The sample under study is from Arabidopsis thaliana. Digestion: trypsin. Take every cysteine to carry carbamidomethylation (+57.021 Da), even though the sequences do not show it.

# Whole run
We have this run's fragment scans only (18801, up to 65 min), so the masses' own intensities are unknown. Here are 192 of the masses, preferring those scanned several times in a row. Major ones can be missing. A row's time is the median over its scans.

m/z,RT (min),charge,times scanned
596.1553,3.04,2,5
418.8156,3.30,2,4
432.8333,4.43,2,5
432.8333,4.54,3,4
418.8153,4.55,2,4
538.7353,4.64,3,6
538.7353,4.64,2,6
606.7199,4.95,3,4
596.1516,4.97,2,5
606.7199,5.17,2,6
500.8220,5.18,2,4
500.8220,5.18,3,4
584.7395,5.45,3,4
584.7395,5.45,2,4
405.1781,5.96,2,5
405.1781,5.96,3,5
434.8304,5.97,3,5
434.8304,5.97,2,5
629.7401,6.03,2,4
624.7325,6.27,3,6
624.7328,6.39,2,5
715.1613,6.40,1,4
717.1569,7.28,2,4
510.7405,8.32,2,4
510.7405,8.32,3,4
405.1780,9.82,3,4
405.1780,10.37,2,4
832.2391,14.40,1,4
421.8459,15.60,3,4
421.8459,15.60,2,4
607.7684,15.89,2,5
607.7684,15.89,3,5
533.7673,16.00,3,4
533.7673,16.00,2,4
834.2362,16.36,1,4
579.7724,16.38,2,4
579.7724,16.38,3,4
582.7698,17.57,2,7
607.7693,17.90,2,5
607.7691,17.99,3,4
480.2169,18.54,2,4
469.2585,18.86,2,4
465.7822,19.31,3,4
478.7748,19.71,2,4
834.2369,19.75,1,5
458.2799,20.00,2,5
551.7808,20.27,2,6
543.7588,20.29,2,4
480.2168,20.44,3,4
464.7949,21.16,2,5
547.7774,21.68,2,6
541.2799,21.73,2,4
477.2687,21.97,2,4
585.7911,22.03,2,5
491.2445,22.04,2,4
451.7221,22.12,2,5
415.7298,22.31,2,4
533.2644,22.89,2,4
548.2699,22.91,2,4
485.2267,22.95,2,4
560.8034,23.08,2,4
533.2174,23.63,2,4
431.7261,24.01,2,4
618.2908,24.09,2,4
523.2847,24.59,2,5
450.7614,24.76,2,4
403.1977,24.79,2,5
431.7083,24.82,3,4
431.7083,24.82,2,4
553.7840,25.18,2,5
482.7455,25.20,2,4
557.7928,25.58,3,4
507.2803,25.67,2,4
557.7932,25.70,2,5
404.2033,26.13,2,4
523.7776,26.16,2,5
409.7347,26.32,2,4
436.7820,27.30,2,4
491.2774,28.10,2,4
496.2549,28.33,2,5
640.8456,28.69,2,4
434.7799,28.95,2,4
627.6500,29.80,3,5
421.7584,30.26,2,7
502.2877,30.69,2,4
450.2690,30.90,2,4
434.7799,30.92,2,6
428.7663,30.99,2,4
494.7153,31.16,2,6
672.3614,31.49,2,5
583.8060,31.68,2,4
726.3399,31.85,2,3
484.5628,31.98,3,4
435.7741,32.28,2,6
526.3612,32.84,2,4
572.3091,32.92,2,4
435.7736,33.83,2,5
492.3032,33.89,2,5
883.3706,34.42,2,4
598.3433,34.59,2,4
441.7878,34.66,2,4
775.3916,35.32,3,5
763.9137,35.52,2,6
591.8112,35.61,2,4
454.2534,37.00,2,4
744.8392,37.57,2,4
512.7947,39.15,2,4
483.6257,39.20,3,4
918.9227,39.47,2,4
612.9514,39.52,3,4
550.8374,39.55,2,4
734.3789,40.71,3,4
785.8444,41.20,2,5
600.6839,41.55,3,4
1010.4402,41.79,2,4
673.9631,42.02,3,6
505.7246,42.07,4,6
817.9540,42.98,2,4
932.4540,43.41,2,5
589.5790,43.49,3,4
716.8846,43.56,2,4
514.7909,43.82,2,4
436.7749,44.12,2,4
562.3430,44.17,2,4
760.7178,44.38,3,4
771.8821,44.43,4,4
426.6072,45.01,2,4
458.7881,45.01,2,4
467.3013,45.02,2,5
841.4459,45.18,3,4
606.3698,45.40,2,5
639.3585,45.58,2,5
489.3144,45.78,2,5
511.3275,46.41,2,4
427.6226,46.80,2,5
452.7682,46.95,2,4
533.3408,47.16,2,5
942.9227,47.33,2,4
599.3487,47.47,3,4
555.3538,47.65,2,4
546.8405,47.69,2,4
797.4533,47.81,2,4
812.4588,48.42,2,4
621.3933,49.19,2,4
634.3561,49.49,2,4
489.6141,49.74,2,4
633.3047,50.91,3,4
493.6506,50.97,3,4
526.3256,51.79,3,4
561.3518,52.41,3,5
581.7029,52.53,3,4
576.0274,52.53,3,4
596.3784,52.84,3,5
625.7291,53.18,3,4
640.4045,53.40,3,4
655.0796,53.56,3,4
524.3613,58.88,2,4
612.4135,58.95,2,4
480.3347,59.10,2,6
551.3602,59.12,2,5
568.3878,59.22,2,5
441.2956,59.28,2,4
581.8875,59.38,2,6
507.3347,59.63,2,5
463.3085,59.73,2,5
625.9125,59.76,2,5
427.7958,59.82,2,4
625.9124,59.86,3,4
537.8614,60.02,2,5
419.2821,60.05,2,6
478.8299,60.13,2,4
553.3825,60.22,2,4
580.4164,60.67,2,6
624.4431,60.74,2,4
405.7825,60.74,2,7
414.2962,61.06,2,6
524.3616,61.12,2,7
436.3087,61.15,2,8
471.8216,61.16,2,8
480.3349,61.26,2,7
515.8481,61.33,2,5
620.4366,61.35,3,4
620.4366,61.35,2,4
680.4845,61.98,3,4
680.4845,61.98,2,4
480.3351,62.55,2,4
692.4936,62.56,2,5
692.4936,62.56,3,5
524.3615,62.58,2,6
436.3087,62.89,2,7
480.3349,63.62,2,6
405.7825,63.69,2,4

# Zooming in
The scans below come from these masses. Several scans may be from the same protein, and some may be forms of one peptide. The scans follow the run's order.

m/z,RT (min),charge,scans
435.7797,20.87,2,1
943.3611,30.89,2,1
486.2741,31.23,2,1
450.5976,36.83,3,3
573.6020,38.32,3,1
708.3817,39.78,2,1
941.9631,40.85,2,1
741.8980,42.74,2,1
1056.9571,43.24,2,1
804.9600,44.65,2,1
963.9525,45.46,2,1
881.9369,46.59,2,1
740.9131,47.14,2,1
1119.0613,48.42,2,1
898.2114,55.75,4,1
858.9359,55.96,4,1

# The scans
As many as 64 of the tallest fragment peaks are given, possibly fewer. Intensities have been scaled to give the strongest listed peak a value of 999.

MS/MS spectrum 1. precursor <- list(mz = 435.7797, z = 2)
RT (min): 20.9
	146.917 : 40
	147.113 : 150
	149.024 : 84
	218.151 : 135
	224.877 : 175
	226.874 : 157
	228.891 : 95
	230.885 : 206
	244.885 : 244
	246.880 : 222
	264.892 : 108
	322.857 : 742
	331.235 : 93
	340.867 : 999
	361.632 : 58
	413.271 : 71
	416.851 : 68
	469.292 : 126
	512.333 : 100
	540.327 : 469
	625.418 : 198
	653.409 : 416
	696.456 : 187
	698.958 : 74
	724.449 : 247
Candidate sequences:
* RAQLALAK [moderate]
Matched peaks:
147.113: y(1)+
218.151: y(2)+
331.235: y(3)+
469.292: b(4)+
512.333: a(5)+
540.327: b(5)+
625.418: a(6)+
653.409: b(6)+
696.456: a(7)+
724.449: b(7)+

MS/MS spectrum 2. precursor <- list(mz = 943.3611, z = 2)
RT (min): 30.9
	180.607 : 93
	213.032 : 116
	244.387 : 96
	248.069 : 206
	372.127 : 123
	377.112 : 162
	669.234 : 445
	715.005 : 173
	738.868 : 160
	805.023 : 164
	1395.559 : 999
Candidate sequences:
* SCENPNCIEISDCCK [high]
Matched peaks:
248.069: b(2)+
377.112: b(3)+
669.234: y(5)+
1395.559: y(11)+

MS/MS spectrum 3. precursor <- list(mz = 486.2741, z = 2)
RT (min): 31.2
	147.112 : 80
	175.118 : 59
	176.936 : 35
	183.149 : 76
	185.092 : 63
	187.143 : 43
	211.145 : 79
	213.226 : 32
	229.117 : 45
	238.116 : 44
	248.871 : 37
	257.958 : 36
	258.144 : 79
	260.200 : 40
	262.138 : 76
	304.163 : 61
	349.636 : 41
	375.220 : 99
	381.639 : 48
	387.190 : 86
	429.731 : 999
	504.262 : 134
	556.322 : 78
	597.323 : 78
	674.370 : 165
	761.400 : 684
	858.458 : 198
Candidate sequences:
* LPSAVEIDK [very high]
Matched peaks:
147.112: y(1)+
183.149: a(2)+
185.092: PS internal
211.145: b(2)+
229.117: VE internal
258.144: SAV internal
262.138: y(2)+
375.220: y(3)+
429.731: y(8)++
504.262: y(4)+
597.323: b(6)+
674.370: y(6)+
761.400: y(7)+
858.458: y(8)+

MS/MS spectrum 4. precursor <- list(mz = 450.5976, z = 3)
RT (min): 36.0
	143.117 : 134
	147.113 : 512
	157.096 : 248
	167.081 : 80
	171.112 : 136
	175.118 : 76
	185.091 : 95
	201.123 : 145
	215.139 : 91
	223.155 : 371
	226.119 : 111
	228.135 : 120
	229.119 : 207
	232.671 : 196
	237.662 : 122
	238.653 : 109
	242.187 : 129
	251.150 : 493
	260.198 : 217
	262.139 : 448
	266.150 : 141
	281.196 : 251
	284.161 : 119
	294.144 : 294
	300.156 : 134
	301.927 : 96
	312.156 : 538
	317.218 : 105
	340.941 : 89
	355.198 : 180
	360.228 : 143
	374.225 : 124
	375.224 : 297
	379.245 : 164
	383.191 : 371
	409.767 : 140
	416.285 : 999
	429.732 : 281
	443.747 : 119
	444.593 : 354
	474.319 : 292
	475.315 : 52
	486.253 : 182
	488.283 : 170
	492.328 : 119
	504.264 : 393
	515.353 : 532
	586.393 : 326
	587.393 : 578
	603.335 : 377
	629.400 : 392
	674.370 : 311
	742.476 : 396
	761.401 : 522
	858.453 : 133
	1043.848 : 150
Relative to scan 3, the neutral mass is about 378.24 Da heavier. The peaks in common include that scan's y(1)+, y(2)+, y(3)+, y(4)+, y(6)+, y(7)+, y(8)+ and y(8)++.
Candidate sequences:
* HLKLPSAVEIDK [very high]
Matched peaks:
143.117: AV-CO internal
147.113: y(1)+
167.081: PS-H2O internal
171.112: AV internal
185.091: PS internal
201.123: VE-CO internal
223.155: a(2)+
229.119: VE internal
237.662: b(4)-H2O++
242.187: LK internal
251.150: b(2)+
262.139: y(2)+
300.156: AVE internal
355.198: PSAV internal
374.225: b(7)++
375.224: y(3)+
379.245: b(3)+
429.732: y(8)++
444.593: prec-H2O+++
474.319: b(4)-H2O+
486.253: y(4)-H2O+
488.283: b(9)++
492.328: b(4)+
504.264: y(4)+
603.335: y(5)+
674.370: y(6)+
761.401: y(7)+
858.453: y(8)+
Likely co-fragmented peptide: GVLNVVAVK, 2+, precursor 449.79. Ions: b(2)+ 157.096, y(3)+ 317.218, y(4)+ 416.285, y(5)+ 515.353, y(6)+ 629.400, y(7)+ 742.476

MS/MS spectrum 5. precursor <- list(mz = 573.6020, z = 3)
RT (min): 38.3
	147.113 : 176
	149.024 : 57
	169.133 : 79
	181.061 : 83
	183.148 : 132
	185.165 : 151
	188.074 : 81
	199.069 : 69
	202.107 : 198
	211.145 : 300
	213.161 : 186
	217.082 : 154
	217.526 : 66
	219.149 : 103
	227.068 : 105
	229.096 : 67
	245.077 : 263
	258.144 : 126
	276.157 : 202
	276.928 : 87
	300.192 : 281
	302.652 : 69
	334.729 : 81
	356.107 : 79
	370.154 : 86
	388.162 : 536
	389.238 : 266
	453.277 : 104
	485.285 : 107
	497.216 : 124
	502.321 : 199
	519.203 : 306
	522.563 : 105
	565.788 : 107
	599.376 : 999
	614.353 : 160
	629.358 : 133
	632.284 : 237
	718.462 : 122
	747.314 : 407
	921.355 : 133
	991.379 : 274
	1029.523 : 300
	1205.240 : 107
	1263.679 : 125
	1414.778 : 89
Candidate sequences:
* SYHMIDEDEPLLEK [very high]
Matched peaks:
147.113: y(1)+
183.148: PL-CO internal
211.145: PL internal
217.082: DE-CO internal
227.068: DE-H2O internal
245.077: DE internal
258.144: y(2)-H2O+
276.157: y(2)+
300.192: y(5)++
370.154: b(3)-H2O+
388.162: b(3)+
389.238: y(3)+
497.216: HMID internal
502.321: y(4)+
519.203: b(4)+
599.376: y(5)+
632.284: b(5)+
747.314: b(6)+
991.379: b(8)+

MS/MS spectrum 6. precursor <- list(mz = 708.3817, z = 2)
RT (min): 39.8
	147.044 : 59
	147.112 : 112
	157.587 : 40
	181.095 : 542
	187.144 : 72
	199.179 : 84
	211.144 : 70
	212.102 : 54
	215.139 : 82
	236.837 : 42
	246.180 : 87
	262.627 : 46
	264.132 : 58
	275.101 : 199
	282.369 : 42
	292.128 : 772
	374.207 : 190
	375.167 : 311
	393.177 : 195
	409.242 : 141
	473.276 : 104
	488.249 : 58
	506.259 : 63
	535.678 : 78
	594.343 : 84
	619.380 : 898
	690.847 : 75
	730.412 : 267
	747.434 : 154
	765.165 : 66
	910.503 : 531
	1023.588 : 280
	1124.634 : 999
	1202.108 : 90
Candidate sequences:
* YQTLYQPLYVK [very high]
Matched peaks:
147.112: y(1)+
187.144: TL-CO internal
211.144: PL internal
215.139: TL internal
246.180: y(2)+
264.132: a(2)+
275.101: b(2)-NH3+
292.128: b(2)+
374.207: PLY internal
375.167: b(3)-H2O+
393.177: b(3)+
409.242: y(3)+
473.276: PLYV internal
488.249: b(4)-H2O+
506.259: b(4)+
619.380: y(5)+
730.412: y(6)-NH3+
747.434: y(6)+
910.503: y(7)+
1023.588: y(8)+
1124.634: y(9)+

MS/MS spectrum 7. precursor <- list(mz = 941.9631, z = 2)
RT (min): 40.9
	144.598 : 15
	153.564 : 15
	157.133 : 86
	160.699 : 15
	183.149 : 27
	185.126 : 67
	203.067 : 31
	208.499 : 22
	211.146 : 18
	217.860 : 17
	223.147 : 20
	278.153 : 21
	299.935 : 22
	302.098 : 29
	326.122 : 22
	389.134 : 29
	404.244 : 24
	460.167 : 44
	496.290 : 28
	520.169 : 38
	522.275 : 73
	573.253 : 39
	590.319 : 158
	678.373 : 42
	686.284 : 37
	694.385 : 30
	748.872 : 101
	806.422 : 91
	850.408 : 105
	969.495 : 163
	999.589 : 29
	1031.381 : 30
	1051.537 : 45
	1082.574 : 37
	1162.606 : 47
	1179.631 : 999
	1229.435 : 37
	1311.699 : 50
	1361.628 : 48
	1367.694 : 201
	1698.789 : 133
Candidate sequences:
* AISDEGMPIYQRPFMK [very high]
Matched peaks:
157.133: a(2)+
183.149: PI-CO internal
185.126: b(2)+
203.067: SD internal
211.146: PI internal
278.153: y(2)+
302.098: DEG internal
522.275: y(4)+
573.253: b(6)+
590.319: y(9)++
678.373: y(5)+
686.284: b(7)-H2O+
748.872: y(12)++
806.422: y(6)+
969.495: y(7)+
1082.574: y(8)+
1162.606: y(9)-NH3+
1179.631: y(9)+
1367.694: y(11)+
1698.789: y(14)+

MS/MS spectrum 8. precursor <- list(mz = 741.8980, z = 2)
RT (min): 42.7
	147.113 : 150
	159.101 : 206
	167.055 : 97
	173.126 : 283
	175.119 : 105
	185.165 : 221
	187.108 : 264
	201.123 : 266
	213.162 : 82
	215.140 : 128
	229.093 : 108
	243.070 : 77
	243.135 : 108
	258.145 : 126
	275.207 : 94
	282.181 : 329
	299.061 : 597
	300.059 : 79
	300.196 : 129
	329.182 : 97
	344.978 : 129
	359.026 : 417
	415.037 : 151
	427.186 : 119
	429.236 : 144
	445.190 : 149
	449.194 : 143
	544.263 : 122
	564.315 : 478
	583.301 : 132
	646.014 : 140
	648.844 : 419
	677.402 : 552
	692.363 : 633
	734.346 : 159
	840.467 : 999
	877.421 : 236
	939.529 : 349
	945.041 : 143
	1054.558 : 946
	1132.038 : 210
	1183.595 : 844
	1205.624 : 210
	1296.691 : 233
Candidate sequences:
* VSLEDVYLGTMKK [very high]
Matched peaks:
147.113: y(1)+
187.108: b(2)+
201.123: SL internal
215.140: LE-CO internal
243.135: LE internal
275.207: y(2)+
282.181: b(3)-H2O+
300.196: b(3)+
429.236: b(4)+
445.190: SLED internal
544.263: b(5)+
564.315: y(5)+
583.301: y(10)-H2O++
648.844: y(11)++
677.402: y(6)+
692.363: y(12)++
840.467: y(7)+
939.529: y(8)+
1054.558: y(9)+
1183.595: y(10)+
1296.691: y(11)+

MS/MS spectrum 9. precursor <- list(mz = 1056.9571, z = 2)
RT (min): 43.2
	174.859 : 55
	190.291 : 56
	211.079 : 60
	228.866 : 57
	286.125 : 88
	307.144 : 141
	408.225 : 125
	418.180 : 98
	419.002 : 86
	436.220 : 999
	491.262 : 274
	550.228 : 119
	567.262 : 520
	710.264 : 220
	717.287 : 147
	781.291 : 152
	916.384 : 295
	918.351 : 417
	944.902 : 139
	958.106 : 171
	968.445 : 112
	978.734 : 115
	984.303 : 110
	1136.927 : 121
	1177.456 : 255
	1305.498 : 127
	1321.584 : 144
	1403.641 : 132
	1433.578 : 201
Candidate sequences:
* [Gln->pyro-Glu]-QLGPGMIQQMQHACNECK [very high]
Matched peaks:
307.144: y(2)+
408.225: a(5)+
418.180: y(3)-H2O+
436.220: b(5)+
550.228: y(4)+
567.262: b(6)+
710.264: y(5)+
717.287: y(11)++
781.291: y(6)+
916.384: y(15)++
918.351: y(7)+
944.902: y(16)++
1177.456: y(9)+
1305.498: y(10)+
1403.641: b(13)+
1433.578: y(11)+

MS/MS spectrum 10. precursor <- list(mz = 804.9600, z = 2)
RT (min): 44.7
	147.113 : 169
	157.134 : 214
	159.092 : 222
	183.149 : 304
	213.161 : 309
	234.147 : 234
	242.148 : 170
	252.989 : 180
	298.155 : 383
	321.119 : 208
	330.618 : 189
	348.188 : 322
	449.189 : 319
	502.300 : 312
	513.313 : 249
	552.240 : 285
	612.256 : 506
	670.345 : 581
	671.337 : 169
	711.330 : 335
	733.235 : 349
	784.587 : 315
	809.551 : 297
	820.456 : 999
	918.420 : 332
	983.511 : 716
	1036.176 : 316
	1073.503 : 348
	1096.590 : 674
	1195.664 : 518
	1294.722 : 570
Candidate sequences:
* KWVVIYPVYINSK [very high]
Matched peaks:
147.113: y(1)+
159.092: imm. W
234.147: y(2)+
298.155: b(2)-NH3+
348.188: y(3)+
513.313: b(4)+
820.456: y(7)+
983.511: y(8)+
1096.590: y(9)+
1195.664: y(10)+
1294.722: y(11)+

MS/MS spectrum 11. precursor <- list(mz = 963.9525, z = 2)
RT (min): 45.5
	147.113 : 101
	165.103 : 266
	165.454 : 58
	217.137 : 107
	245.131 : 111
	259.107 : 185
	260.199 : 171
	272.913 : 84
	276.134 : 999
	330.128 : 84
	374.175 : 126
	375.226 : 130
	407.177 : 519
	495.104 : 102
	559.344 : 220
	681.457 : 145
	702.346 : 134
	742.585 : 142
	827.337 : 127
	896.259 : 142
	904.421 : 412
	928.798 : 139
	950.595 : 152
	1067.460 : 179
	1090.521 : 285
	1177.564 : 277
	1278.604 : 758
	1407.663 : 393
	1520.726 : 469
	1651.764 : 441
Candidate sequences:
* FQMLETSSVDDDLADLK [very high]
Matched peaks:
147.113: y(1)+
217.137: ML-CO internal
245.131: ML internal
259.107: b(2)-NH3+
260.199: y(2)+
276.134: b(2)+
330.128: VDD internal
374.175: MLE internal
375.226: y(3)+
407.177: b(3)+
559.344: y(5)+
904.421: y(8)+
1090.521: y(10)+
1177.564: y(11)+
1278.604: y(12)+
1407.663: y(13)+
1520.726: y(14)+
1651.764: y(15)+

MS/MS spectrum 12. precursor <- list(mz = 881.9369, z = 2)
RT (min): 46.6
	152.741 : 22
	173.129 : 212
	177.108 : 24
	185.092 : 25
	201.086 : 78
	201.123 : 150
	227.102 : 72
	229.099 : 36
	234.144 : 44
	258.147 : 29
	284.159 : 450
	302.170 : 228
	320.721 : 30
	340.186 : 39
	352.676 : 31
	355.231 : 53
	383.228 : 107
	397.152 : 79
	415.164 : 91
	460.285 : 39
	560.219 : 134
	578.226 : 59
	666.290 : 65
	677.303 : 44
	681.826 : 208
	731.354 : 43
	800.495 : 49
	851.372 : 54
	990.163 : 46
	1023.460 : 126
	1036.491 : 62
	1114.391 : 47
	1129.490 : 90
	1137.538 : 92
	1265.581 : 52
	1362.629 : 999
Candidate sequences:
* SLTVPELTQQMWDSK [very high]
Matched peaks:
173.129: a(2)+
201.123: b(2)+
227.102: PE internal
234.144: y(2)+
284.159: b(3)-H2O+
302.170: b(3)+
340.186: PEL internal
383.228: b(4)-H2O+
666.290: y(5)+
681.826: y(11)++
731.354: y(12)++
1023.460: y(8)+
1265.581: y(10)+
1362.629: y(11)+

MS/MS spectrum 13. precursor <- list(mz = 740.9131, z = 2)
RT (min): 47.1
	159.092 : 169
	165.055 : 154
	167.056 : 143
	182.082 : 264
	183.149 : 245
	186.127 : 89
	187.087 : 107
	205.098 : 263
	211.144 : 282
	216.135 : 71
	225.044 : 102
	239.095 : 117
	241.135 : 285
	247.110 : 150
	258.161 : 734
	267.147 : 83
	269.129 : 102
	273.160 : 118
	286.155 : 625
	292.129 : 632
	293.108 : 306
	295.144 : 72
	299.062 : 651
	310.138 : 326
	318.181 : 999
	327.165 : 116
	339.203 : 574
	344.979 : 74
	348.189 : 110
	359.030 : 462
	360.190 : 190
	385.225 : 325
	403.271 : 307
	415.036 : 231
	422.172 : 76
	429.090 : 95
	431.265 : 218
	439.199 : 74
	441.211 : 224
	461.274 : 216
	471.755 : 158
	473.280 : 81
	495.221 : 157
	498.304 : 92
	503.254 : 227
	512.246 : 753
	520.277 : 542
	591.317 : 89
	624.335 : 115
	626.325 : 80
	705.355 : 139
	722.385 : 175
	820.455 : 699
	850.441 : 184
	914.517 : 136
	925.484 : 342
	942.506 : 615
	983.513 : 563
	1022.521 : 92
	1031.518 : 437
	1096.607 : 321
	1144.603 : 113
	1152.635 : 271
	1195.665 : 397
Compared with scan 10, the neutral mass is about 128.09 Da lighter. Shared peaks include scan 10's y(3)+, y(7)+, y(8)+, y(9)+ and y(10)+. Shifted by that mass: that scan's b(4)+ to 385.225 (b(3)+ here).
Candidate sequences:
* WVVIYPVYINSK [very high]
Matched peaks:
159.092: imm. W
216.135: y(2)-H2O+
258.161: a(2)+
286.155: b(2)+
348.189: y(3)+
360.190: YPV internal
385.225: b(3)+
461.274: y(4)+
473.280: VIYP internal
498.304: b(4)+
624.335: y(5)+
820.455: y(7)+
983.513: y(8)+
1096.607: y(9)+
1195.665: y(10)+

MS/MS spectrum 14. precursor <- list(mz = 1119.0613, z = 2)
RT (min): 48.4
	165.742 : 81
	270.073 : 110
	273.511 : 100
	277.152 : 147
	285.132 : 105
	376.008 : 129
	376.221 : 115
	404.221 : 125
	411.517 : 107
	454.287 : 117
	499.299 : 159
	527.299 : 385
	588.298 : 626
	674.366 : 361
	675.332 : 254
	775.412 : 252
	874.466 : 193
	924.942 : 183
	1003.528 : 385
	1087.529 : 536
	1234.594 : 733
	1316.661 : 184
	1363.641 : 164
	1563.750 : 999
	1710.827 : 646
Candidate sequences:
* LYIHFTVEFPDSLSPDQTK [very high]
Matched peaks:
277.152: b(2)+
376.221: y(3)+
499.299: a(4)+
527.299: b(4)+
588.298: y(5)+
674.366: b(5)+
675.332: y(6)+
775.412: b(6)+
1003.528: b(8)+
1087.529: y(10)+
1234.594: y(11)+
1363.641: y(12)+
1563.750: y(14)+
1710.827: y(15)+

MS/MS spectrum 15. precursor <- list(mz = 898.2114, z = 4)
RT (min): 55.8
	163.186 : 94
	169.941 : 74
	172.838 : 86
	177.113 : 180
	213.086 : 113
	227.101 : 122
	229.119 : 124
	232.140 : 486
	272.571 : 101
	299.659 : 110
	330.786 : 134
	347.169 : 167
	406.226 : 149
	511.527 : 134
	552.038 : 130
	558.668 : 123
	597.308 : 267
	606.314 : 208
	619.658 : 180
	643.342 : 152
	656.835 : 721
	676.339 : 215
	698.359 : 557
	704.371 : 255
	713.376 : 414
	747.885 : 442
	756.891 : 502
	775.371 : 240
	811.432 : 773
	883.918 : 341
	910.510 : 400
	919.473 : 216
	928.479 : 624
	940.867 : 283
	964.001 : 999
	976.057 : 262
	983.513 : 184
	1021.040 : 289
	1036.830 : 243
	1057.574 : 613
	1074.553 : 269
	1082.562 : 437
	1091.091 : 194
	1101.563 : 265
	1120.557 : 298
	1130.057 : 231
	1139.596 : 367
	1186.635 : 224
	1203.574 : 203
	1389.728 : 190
Candidate sequences:
* RKGEDLFVEHTLSLTEALCGFQFVLTHLDGR at M+1 [very high]
Matched peaks:
229.119: DL internal
232.140: y(2)+
347.169: y(3)+
406.226: y(7)++
597.308: y(5)+
606.314: b(10)++
656.835: b(11)++
698.359: y(6)+
704.371: b(12)-H2O++
713.376: b(12)++
747.885: b(13)-H2O++
756.891: b(13)++
775.371: y(13)++
811.432: y(7)+
910.510: y(8)+
919.473: b(16)-H2O++
928.479: b(16)++
964.001: b(17)++
1057.574: y(9)+
1074.553: b(9)+
1120.557: b(20)-NH3++
1389.728: y(12)+

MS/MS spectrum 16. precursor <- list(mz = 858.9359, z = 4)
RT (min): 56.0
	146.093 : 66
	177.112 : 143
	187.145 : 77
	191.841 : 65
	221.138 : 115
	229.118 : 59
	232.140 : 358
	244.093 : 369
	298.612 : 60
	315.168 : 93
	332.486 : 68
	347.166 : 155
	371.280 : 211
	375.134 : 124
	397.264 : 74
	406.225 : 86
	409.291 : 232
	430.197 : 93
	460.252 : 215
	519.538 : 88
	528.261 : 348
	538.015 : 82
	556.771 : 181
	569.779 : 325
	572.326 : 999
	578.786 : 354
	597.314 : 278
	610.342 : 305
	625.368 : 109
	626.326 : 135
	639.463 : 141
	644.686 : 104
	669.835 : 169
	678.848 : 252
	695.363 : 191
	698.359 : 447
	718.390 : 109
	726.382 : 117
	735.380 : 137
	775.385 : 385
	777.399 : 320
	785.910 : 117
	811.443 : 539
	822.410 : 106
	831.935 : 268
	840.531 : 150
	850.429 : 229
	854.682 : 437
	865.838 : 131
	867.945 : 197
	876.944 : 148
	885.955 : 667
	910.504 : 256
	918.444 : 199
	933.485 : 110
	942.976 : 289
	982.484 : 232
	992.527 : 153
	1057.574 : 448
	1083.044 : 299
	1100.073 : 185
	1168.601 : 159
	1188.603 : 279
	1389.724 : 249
Candidate sequences:
* KGEDLFVEHTLSLTEALCGFQFVLTHLDGR [very high]
Matched peaks:
229.118: DL internal
232.140: y(2)+
315.168: b(3)+
347.166: y(3)+
406.225: y(7)++
430.197: b(4)+
460.252: y(4)+
528.261: b(9)++
569.779: b(10)-H2O++
578.786: b(10)++
597.314: y(5)+
626.326: b(11)-H2O++
669.835: b(12)-H2O++
678.848: b(12)++
695.363: y(12)++
698.359: y(6)+
726.382: b(13)-H2O++
735.380: b(13)++
775.385: y(13)++
777.399: b(14)-NH3++
785.910: b(14)++
811.443: y(7)+
831.935: y(14)++
850.429: b(15)++
854.682: prec-NH3++++
876.944: b(16)-H2O++
885.955: b(16)++
910.504: y(8)+
918.444: b(8)+
933.485: b(17)-H2O++
982.484: y(17)++
1057.574: y(9)+
1168.601: y(10)-NH3+
1188.603: b(21)++
1389.724: y(12)+

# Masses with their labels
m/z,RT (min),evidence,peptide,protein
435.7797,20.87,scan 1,RAQLALAK (uncertain),"VIPP1, if the peptide is right"
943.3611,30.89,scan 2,SCENPNCIEISDCCK,SRP19
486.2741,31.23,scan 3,LPSAVEIDK,SRP19
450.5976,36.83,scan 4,HLKLPSAVEIDK,SRP19
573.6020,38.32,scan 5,SYHMIDEDEPLLEK,NAP1;1
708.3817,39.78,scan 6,YQTLYQPLYVK,NAP1;1
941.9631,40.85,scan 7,AISDEGMPIYQRPFMK,ATJ3 (or a close relative)
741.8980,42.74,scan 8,VSLEDVYLGTMKK,ATJ3
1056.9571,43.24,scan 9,[Gln->pyro-Glu]-QLGPGMIQQMQHACNECK,ATJ3
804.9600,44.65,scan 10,KWVVIYPVYINSK,SRP19
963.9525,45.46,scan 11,FQMLETSSVDDDLADLK,VIPP1
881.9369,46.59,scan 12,SLTVPELTQQMWDSK,TUBB3 (or a close relative)
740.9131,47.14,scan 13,WVVIYPVYINSK,SRP19
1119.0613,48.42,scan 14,LYIHFTVEFPDSLSPDQTK,ATJ3
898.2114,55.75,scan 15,RKGEDLFVEHTLSLTEALCGFQFVLTHLDGR at M+1,ATJ3
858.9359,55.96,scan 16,KGEDLFVEHTLSLTEALCGFQFVLTHLDGR,ATJ3

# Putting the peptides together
- Scans 2, 3, 4, 10 and 13: 5 peptides of Signal recognition particle 19 kDa protein (SRP19, Q943Z6). These scans cover residues 10-22 and 36-62 of its 145 residues.
- Scans 5 and 6: 2 peptides of Nucleosome assembly protein 1;1 (NAP1;1, Q9SZI2). These scans cover residues 83-93 and 190-203 of its 372 residues.
- Scans 7, 8, 9, 14, 15 and 16: 6 peptides of Chaperone protein dnaJ 3 (ATJ3, Q94AW8). These scans cover residues 127-139, 178-195, 267-297, 316-331 and 334-352 of its 420 residues. 1 of the peptides could also come from a close relative.